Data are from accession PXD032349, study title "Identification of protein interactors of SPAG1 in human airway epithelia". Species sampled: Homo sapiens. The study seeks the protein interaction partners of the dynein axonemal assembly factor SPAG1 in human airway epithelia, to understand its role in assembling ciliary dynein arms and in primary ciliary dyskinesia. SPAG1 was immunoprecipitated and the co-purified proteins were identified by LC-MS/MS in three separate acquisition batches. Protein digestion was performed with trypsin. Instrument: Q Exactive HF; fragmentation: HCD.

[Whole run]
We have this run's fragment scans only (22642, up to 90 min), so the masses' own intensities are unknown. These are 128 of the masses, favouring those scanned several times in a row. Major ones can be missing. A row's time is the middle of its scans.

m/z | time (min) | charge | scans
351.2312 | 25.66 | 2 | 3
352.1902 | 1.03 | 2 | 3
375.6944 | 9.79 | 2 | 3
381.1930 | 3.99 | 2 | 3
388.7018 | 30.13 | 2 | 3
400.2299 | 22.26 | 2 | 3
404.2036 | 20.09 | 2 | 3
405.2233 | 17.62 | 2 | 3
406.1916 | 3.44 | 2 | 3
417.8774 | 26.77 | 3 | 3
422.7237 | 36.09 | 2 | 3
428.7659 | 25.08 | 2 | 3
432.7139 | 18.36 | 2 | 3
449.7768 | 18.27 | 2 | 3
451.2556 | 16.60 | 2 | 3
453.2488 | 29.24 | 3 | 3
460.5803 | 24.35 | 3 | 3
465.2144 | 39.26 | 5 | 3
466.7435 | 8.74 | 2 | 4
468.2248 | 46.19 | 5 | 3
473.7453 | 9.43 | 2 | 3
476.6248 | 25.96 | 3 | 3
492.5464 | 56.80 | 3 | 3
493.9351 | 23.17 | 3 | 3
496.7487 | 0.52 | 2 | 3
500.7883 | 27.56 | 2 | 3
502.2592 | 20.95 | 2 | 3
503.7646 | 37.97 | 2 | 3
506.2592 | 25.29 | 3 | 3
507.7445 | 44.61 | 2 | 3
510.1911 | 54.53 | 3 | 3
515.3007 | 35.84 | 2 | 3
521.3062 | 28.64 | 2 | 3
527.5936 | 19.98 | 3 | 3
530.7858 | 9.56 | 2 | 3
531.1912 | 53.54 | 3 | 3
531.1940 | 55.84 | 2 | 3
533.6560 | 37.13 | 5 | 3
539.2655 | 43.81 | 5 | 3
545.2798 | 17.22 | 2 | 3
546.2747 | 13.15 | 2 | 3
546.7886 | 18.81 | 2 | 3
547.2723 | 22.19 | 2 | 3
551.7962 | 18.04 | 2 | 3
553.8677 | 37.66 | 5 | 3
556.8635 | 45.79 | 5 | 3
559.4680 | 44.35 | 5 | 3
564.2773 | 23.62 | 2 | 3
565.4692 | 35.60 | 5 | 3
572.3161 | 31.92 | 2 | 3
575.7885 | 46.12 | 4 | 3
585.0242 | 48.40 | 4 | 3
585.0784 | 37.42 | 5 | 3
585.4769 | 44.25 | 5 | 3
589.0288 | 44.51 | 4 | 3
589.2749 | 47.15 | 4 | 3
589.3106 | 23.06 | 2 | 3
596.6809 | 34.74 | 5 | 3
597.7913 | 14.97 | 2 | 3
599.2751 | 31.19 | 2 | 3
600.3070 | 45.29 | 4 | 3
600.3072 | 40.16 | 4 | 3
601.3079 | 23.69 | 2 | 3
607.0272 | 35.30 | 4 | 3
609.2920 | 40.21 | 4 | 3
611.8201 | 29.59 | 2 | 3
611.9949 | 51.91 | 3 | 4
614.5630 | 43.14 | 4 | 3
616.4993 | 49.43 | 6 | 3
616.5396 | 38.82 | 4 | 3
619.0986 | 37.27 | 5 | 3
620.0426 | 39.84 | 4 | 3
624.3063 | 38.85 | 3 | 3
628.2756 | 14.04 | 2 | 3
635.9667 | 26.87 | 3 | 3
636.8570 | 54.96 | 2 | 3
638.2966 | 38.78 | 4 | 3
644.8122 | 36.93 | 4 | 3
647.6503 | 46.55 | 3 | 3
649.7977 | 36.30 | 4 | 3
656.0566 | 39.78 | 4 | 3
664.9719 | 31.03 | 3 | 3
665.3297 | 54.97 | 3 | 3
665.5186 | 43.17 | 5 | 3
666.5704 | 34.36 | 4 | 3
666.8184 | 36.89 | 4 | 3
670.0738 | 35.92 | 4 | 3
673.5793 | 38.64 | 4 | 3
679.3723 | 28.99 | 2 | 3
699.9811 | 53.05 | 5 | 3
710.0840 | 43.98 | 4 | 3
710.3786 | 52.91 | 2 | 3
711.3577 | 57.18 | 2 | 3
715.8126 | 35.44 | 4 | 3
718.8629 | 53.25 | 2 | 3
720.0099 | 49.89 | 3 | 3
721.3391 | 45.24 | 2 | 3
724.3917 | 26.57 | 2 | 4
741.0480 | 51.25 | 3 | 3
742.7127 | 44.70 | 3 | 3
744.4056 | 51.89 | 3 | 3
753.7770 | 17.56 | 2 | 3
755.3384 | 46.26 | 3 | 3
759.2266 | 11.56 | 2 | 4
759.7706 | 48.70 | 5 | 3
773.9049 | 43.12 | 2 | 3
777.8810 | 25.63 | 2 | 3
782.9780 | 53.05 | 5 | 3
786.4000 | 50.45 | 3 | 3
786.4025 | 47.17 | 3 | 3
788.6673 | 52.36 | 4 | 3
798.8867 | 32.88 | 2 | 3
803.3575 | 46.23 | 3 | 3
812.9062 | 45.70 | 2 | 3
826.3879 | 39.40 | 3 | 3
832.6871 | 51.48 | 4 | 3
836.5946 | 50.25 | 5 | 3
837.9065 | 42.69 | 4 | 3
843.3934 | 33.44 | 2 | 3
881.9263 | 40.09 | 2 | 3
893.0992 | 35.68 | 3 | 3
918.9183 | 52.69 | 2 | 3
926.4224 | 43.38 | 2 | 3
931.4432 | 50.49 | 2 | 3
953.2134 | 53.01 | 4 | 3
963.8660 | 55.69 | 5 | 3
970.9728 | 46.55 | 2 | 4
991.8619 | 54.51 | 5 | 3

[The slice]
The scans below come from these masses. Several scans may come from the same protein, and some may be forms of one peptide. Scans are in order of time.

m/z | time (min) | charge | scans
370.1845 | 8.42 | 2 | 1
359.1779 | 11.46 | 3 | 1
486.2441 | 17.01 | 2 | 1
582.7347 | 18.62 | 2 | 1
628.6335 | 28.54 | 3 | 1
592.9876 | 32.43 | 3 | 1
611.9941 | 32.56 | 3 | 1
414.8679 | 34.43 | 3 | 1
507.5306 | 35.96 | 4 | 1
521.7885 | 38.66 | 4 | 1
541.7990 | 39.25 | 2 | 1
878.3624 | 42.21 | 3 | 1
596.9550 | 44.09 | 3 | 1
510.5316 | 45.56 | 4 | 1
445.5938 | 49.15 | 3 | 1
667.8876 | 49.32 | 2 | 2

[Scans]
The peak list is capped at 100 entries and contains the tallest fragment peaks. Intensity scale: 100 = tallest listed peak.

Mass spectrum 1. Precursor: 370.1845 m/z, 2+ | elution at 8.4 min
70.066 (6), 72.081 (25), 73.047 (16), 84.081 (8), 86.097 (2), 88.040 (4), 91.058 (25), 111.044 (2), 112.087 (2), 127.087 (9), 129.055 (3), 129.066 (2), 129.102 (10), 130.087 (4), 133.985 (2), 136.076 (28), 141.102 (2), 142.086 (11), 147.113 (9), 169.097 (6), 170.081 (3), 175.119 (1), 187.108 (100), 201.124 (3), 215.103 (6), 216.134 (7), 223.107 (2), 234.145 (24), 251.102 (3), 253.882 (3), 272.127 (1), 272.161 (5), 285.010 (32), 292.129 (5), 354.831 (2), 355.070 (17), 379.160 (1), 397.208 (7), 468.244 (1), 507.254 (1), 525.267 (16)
Shortlist: {"DVGAYSK": "99%"}
Labelled peaks:
72.08 → V immonium
84.08 → K-17 immonium
88.04 → a1
129.07 → internal GA
129.10 → y1-18
130.09 → y1-17
136.08 → Y immonium
147.11 → y1
187.11 → a2
215.10 → b2
216.13 → y2-18
223.11 → internal YS-28
234.15 → y2
251.10 → internal YS
272.13 → b3
292.13 → internal GAY
379.16 → internal GAYS
397.21 → y3
468.24 → y4
507.25 → y5-18
525.27 → y5

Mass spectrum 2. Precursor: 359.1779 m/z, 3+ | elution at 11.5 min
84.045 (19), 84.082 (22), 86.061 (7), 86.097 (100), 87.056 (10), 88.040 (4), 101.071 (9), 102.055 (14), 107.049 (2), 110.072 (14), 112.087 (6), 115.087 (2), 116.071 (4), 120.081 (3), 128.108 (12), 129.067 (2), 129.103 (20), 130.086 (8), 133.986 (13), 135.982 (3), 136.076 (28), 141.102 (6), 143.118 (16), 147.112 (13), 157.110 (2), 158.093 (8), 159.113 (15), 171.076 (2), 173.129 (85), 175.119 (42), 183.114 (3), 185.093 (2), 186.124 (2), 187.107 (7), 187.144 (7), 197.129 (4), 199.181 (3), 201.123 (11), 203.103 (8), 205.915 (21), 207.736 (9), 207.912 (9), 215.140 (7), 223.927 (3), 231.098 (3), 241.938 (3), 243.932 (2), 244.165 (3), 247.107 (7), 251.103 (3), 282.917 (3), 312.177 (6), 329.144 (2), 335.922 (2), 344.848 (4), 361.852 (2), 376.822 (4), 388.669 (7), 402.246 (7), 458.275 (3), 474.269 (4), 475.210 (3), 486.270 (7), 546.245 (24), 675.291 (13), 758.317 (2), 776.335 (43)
Shortlist: {"VSITEAM(diox)HR": "90%"}
Labelled peaks:
84.05 → E-18 immonium
86.10 → L/I immonium
102.06 → E immonium
110.07 → H immonium
112.09 → R-17 immonium
157.11 → y1-18
158.09 → y1-17
159.11 → a2
175.12 → y1
187.11 → b2
312.18 → y2
329.14 → y5-18^2+
388.67 → y6^2+
475.21 → y3
546.25 → y4
675.29 → y5
758.32 → y6-18
776.34 → y6

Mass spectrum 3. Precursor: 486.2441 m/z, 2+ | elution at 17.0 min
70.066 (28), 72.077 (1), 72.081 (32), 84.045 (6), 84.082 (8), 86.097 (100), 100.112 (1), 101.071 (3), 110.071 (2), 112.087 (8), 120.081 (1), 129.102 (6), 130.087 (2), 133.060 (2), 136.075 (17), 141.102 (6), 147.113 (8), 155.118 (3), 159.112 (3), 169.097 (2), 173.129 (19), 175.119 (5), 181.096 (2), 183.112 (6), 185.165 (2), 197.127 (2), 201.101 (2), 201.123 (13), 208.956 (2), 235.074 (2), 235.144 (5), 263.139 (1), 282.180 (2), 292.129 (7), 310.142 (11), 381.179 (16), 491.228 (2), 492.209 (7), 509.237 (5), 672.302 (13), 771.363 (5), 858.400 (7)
Shortlist: {"LSVYQAM(diox)K": "90%"}
Labelled peaks:
72.08 → V immonium
84.05 → Q-17 immonium
84.08 → K-17 immonium
86.10 → L/I immonium
101.07 → Q immonium
129.10 → y1-18
130.09 → y1-17
136.08 → Y immonium
147.11 → y1
173.13 → a2
183.11 → b2-18
201.12 → b2
235.07 → internal AM(diox)
235.14 → internal VY-28
263.14 → internal VY
282.18 → b3-18
292.13 → internal YQ
310.14 → y2
381.18 → y3
491.23 → y4-18
492.21 → y4-17
509.24 → y4
672.30 → y5
771.36 → y6
858.40 → y7

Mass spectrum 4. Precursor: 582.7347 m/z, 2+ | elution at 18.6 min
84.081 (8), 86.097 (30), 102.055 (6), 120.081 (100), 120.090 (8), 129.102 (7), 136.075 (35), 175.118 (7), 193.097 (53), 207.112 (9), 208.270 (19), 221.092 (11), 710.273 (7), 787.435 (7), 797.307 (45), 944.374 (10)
Shortlist: {"GYFSEEM(diox)NR": "85%"}
Labelled peaks:
102.06 → E immonium
120.08 → F immonium
136.08 → Y immonium
175.12 → y1
193.10 → a2
221.09 → b2
710.27 → y5
797.31 → y6
944.37 → y7

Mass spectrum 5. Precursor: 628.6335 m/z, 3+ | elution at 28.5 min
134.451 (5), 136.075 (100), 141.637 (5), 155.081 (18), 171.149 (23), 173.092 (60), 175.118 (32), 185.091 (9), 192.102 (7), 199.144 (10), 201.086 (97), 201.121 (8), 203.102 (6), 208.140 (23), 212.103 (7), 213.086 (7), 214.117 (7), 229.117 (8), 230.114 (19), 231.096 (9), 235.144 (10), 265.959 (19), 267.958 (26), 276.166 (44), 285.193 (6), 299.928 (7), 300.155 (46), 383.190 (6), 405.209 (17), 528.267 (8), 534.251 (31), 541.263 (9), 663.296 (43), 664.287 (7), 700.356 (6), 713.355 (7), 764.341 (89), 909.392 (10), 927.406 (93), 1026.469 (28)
Shortlist: {"AEVVETTQVYTEEETR": "99%"}
Labelled peaks:
136.08 → Y immonium
171.15 → internal VV-28
173.09 → a2
175.12 → y1
185.09 → internal TT-18
199.14 → internal VV
201.09 → b2
203.10 → internal TT
212.10 → internal TQ-18
213.09 → internal ET-18
229.12 → internal EV
230.11 → internal TQ
231.10 → internal ET
276.17 → y2
300.16 → b3
405.21 → y3
528.27 → b5
534.25 → y4
663.30 → y5
764.34 → y6
909.39 → y7-18
927.41 → y7
1026.47 → y8

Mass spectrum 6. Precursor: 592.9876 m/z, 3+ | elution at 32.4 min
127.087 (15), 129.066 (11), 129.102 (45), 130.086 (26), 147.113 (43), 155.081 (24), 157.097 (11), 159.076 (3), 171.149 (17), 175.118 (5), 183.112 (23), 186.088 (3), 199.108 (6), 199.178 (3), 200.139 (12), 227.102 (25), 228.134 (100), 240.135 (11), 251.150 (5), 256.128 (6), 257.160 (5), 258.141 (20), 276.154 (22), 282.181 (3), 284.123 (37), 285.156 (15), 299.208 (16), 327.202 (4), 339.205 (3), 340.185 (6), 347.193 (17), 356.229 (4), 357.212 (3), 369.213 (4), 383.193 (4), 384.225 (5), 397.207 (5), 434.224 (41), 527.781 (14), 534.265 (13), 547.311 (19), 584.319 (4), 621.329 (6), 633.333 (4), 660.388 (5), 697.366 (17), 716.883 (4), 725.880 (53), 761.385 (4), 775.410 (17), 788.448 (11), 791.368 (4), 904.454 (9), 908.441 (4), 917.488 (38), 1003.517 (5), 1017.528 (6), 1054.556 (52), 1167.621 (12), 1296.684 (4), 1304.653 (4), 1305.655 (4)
Shortlist: {"AGVVGPELHEQLLSAEK": "99%"}
Labelled peaks:
127.09 → internal GP-28
129.07 → b2
129.10 → y1-18
130.09 → y1-17
147.11 → y1
155.08 → internal GP
157.10 → internal GV
159.08 → internal SA
199.11 → internal PE-28
200.14 → a3
227.10 → internal PE
228.13 → b3
251.15 → internal LH
258.14 → y2-18
276.15 → y2
284.12 → internal GPE
299.21 → a4
327.20 → b4
340.19 → internal PEL
347.19 → y3
356.23 → a5
383.19 → internal VGPE
384.23 → b5
397.21 → internal GPEL
434.22 → y4
527.78 → y9^2+
547.31 → y5
584.32 → y10^2+
660.39 → y6
697.37 → y12^2+
716.88 → y13-18^2+
725.88 → y13^2+
775.41 → y14^2+
788.45 → y7
917.49 → y8
1054.56 → y9
1167.62 → y10
1296.68 → y11

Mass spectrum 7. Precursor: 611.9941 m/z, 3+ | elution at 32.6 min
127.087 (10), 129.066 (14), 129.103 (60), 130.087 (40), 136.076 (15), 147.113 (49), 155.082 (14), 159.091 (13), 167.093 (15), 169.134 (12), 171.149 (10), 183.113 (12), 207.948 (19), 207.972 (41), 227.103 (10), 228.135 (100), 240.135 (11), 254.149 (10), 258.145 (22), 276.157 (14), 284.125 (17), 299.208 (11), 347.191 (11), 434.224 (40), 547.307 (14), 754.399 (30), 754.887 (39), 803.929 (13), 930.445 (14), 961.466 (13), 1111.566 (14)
Against scan 6, the neutral mass is about 57.02 Da heavier. Shared peaks include scan 6's b2, b3, y1, y2, y3, y4 and y5. Moved by the same mass, divided by the ion's charge: that scan's y9 to 1111.57, y13^2+ to 754.40, y14^2+ to 803.93.
Shortlist: {"AGVVGPELH(cam)EQLLSAEK": "50%", "AGVVGPELHE(cam)QLLSAEK": "20%"}
The doubt is over which residue is modified.
Labelled peaks for the leading candidate:
127.09 → internal GP-28
129.07 → b2
129.10 → y1-18
130.09 → y1-17
147.11 → y1
155.08 → internal GP
227.10 → internal PE
228.14 → b3
254.15 → internal VGP
258.15 → y2-18
276.16 → y2
284.13 → internal GPE
347.19 → y3
434.22 → y4
547.31 → y5
754.40 → y13^2+
803.93 → y14^2+
1111.57 → y9

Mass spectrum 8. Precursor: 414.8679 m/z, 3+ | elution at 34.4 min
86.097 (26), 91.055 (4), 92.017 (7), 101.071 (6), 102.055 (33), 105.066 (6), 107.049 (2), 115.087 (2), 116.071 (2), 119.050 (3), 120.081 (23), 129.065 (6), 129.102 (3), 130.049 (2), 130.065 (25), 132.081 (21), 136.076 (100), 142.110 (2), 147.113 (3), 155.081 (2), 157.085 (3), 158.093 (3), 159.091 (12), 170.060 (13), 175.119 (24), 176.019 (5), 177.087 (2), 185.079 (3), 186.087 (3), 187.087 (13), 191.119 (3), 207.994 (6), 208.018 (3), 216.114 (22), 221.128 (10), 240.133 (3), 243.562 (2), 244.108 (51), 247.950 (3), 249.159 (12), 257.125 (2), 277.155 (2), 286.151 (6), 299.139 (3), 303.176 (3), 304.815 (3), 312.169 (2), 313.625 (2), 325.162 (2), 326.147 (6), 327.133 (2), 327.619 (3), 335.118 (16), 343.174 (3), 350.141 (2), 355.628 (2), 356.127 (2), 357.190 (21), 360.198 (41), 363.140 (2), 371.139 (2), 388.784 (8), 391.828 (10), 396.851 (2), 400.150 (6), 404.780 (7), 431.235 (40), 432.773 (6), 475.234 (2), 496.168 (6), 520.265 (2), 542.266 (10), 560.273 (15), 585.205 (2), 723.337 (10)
Shortlist: {"GWLYYEAGQR": "99%"}
Labelled peaks:
86.10 → L/I immonium
101.07 → Q immonium
102.06 → E immonium
129.07 → internal AG
136.08 → Y immonium
158.09 → y1-17
159.09 → W immonium
175.12 → y1
186.09 → internal GQ
216.11 → a2
244.11 → b2
249.16 → internal LY-28
257.13 → internal AGQ
277.16 → internal LY
286.15 → y2-17
299.14 → internal YY-28
303.18 → y2
327.13 → internal YY
343.17 → y3-17
357.19 → b3
360.20 → y3
431.24 → y4
542.27 → y5-18
560.27 → y5
723.34 → y6

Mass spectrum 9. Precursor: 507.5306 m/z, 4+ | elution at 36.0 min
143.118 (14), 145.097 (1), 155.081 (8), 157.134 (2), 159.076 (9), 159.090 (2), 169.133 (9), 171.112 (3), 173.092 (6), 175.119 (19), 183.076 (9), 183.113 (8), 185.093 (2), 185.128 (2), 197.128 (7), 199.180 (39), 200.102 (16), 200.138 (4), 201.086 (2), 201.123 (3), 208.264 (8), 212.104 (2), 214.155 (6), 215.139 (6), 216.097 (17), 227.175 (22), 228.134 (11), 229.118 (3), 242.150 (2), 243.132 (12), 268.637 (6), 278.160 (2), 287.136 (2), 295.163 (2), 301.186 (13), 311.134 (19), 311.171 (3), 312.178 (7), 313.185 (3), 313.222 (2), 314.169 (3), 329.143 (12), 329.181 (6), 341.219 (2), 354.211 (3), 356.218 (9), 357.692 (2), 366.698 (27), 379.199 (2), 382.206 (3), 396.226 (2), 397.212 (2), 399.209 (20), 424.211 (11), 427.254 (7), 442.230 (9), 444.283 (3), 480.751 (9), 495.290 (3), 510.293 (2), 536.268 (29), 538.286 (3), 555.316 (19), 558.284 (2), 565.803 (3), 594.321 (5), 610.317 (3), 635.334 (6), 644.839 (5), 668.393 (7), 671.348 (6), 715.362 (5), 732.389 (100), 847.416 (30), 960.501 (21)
Shortlist: {"LLEAQIATGGIIDPVHSHR": "99%"}
Labelled peaks:
143.12 → internal GI-28
145.10 → internal AT-28
155.08 → internal AT-18
157.13 → internal IA-28
159.08 → internal TG
169.13 → internal PV-28
171.11 → internal GI
173.09 → internal AT
175.12 → y1
183.08 → internal EA-18
185.13 → internal IA
197.13 → internal PV
199.18 → a2
200.10 → internal AQ
201.09 → internal EA
201.12 → internal ID-28
214.16 → internal QI-28
215.14 → internal LE-28
216.10 → internal TGG
227.18 → b2
228.13 → internal GGI
229.12 → internal ID
242.15 → internal QI
243.13 → internal LE
268.64 → y4^2+
287.14 → internal ATGG
311.13 → internal EAQ-18
312.18 → y2
313.19 → internal AQI
314.17 → internal LEA
329.14 → internal EAQ
329.18 → internal TGGI
341.22 → internal GGII
356.22 → b3
357.69 → y6-18^2+
366.70 → y6^2+
399.21 → y3
424.21 → y7^2+
427.25 → b4
442.23 → internal LEAQ
480.75 → y8^2+
536.27 → y4
538.29 → b5-17
555.32 → b5
565.80 → y10^2+
594.32 → y11^2+
635.33 → y5
644.84 → y12^2+
668.39 → b6
671.35 → y13-18^2+
715.36 → y6-17
732.39 → y6
847.42 → y7
960.50 → y8

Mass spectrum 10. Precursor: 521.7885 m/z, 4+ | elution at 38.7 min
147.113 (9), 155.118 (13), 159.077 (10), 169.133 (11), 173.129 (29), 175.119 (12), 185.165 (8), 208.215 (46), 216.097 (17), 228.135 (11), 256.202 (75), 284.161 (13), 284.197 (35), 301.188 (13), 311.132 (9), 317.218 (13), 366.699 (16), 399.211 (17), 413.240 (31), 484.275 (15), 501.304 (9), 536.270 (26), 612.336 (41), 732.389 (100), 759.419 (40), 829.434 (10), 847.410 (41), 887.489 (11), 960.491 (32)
Compared with scan 9, the neutral mass is about 57.03 Da heavier. Shared peaks include scan 9's y1, y3, y4, y6, y6^2+, y7 and y8. Moved by the same mass: that scan's b3 to 413.24, b4 to 484.28, b5 to 612.34.
Shortlist: {"(cam)-LLEAQIATGGIIDPVHSHR": "75%"}
Labelled peaks:
159.08 → internal TG
175.12 → y1
216.10 → internal TGG
228.14 → internal GGI
256.20 → a2
284.20 → b2
366.70 → y6^2+
399.21 → y3
413.24 → b3
484.28 → b4
536.27 → y4
612.34 → b5
732.39 → y6
847.41 → y7
960.49 → y8

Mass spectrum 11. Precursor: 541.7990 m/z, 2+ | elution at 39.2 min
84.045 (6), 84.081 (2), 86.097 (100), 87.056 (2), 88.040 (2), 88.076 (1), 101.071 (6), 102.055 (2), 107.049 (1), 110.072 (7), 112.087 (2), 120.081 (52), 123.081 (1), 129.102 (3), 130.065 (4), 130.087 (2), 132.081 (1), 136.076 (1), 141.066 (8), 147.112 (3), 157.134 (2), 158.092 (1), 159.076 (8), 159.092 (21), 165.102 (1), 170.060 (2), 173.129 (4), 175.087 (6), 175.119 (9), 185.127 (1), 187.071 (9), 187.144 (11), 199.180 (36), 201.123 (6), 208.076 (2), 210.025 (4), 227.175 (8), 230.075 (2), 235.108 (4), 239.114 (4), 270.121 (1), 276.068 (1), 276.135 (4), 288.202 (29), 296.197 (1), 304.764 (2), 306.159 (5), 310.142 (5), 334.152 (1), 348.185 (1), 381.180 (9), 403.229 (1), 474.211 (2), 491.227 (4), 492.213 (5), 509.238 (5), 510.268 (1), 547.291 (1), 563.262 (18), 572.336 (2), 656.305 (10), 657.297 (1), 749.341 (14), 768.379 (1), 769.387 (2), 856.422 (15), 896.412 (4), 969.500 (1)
Shortlist: {"LISLFQAM(diox)K": "90%"}
Labelled peaks:
84.05 → Q-17 immonium
84.08 → K-17 immonium
86.10 → L/I immonium
101.07 → Q immonium
120.08 → F immonium
129.10 → y1-18
130.09 → y1-17
147.11 → y1
173.13 → internal IS-28
199.18 → a2
201.12 → internal IS
227.18 → b2
276.14 → internal FQ
296.20 → b3-18
310.14 → y2
381.18 → y3
491.23 → y4-18
492.21 → y4-17
509.24 → y4
656.31 → y5
769.39 → y6
856.42 → y7
969.50 → y8

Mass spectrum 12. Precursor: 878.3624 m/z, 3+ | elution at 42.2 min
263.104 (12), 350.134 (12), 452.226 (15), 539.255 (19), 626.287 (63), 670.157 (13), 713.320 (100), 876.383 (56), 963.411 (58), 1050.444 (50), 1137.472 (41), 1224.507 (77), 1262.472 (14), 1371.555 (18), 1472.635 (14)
Shortlist: {"GSFDATGSGFSM(ox)TFSSSSYSSSGYGR": "90%"}
Labelled peaks:
350.13 → internal SFD
452.23 → y4
539.26 → y5
626.29 → y6
713.32 → y7
876.38 → y8
963.41 → y9
1050.44 → y10
1137.47 → y11
1224.51 → y12
1472.64 → y14

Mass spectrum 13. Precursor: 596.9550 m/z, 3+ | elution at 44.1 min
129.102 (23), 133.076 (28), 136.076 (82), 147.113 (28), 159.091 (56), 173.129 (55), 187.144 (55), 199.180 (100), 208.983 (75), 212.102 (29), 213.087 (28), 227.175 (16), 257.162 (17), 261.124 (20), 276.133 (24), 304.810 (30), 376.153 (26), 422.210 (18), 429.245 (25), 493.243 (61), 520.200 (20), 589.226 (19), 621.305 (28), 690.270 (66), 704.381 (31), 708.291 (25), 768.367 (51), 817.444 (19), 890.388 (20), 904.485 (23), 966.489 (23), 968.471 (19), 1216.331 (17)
Shortlist: {"DPYSGSTISLFQAM(ox)QK": "99%"}
Labelled peaks:
129.10 → y1-18
136.08 → Y immonium
147.11 → y1
213.09 → b2
257.16 → y2-18
261.12 → internal PY
276.13 → internal FQ
376.15 → b3
422.21 → y3
429.25 → y4-64
493.24 → y4
520.20 → b5
589.23 → b6-18
621.31 → y5
690.27 → b7-18
708.29 → b7
768.37 → y6
890.39 → b9-18
904.49 → y8-64
968.47 → y8

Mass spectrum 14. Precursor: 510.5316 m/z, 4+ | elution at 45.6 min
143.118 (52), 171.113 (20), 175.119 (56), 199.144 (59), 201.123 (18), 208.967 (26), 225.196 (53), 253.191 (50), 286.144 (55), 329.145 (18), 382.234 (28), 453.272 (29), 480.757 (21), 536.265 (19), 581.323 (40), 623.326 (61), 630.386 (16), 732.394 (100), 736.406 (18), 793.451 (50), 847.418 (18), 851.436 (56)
Shortlist: {"(+26)-LLEAQIATGGVIDPVHSHR": "90%"}
Labelled peaks:
175.12 → y1
225.20 → a2
253.19 → b2
329.15 → internal EAQ
382.23 → b3
453.27 → b4
480.76 → y8^2+
536.27 → y4
581.32 → b5
732.39 → y6
847.42 → y7

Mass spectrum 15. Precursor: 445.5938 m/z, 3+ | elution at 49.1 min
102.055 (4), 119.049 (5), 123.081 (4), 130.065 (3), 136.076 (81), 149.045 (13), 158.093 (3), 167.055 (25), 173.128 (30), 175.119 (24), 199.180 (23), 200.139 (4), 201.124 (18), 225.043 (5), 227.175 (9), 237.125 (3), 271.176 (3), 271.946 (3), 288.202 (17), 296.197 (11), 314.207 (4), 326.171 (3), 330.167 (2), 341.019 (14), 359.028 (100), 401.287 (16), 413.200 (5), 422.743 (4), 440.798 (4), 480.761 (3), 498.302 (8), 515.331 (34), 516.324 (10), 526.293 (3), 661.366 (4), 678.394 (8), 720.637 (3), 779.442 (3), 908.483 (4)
Shortlist: {"IISLETYNLLR": "99%"}
Labelled peaks:
102.06 → E immonium
136.08 → Y immonium
158.09 → y1-17
173.13 → internal IS-28
175.12 → y1
199.18 → a2
201.12 → internal IS
227.18 → b2
271.18 → y2-17
288.20 → y2
296.20 → b3-18
314.21 → b3
330.17 → internal SLE
401.29 → y3
498.30 → y4-17
515.33 → y4
661.37 → y5-17
678.39 → y5
779.44 → y6
908.48 → y7

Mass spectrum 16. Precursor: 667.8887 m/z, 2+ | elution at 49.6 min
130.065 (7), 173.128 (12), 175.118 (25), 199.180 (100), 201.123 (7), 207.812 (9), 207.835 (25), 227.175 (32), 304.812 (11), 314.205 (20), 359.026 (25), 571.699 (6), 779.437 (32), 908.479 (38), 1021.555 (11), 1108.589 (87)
The same neutral mass as scan 15, in a different charge state and at about the same time. The peaks in common include that scan's b2, b3, y1, y6 and y7.
Shortlist: {"IISLETYNLLR": "99%"}
Labelled peaks:
173.13 → internal IS-28
175.12 → y1
199.18 → a2
201.12 → internal IS
227.18 → b2
314.21 → b3
779.44 → y6
908.48 → y7
1021.56 → y8
1108.59 → y9

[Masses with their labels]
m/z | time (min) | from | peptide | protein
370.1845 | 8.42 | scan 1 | DVGAYSK | PLEC
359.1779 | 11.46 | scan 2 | VSITEAM(diox)HR | PLEC
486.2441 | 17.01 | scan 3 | LSVYQAM(diox)K | PLEC
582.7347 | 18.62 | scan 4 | GYFSEEM(diox)NR | PLEC
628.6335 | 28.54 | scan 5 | AEVVETTQVYTEEETR | PLEC
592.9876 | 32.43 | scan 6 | AGVVGPELHEQLLSAEK | PLEC
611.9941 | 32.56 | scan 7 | AGVVGPELH(cam)EQLLSAEK (uncertain) | PLEC, if the peptide is right
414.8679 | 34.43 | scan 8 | GWLYYEAGQR | PLEC
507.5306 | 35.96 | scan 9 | LLEAQIATGGIIDPVHSHR | PLEC (or a close relative)
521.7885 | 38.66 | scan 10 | (cam)-LLEAQIATGGIIDPVHSHR (uncertain) | PLEC (or a close relative), if the peptide is right
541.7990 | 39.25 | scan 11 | LISLFQAM(diox)K | PLEC
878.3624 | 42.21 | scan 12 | GSFDATGSGFSM(ox)TFSSSSYSSSGYGR | PLEC
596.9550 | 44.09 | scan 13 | DPYSGSTISLFQAM(ox)QK | PLEC
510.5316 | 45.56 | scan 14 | (+26)-LLEAQIATGGVIDPVHSHR | PLEC (or a close relative)
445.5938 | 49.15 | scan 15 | IISLETYNLLR | PLEC
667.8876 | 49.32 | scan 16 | IISLETYNLLR | PLEC

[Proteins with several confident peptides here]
- Scans 1, 2, 3, 4, 5, 6, 8, 9, 11, 12, 13, 14, 15 and 16: 13 peptides of Plectin (PLEC, Q15149). These scans cover residues 2942-2960, 3552-3568, 3575-3590, 3601-3619, 3629-3637, 3686-3701, 3794-3804, 4084-4091, 4159-4167, 4429-4437, 4514-4523, 4564-4570 and 4641-4666 of its 4684 residues. 2 of the peptides could also come from a close relative. Scans 7 and 10 may belong here too.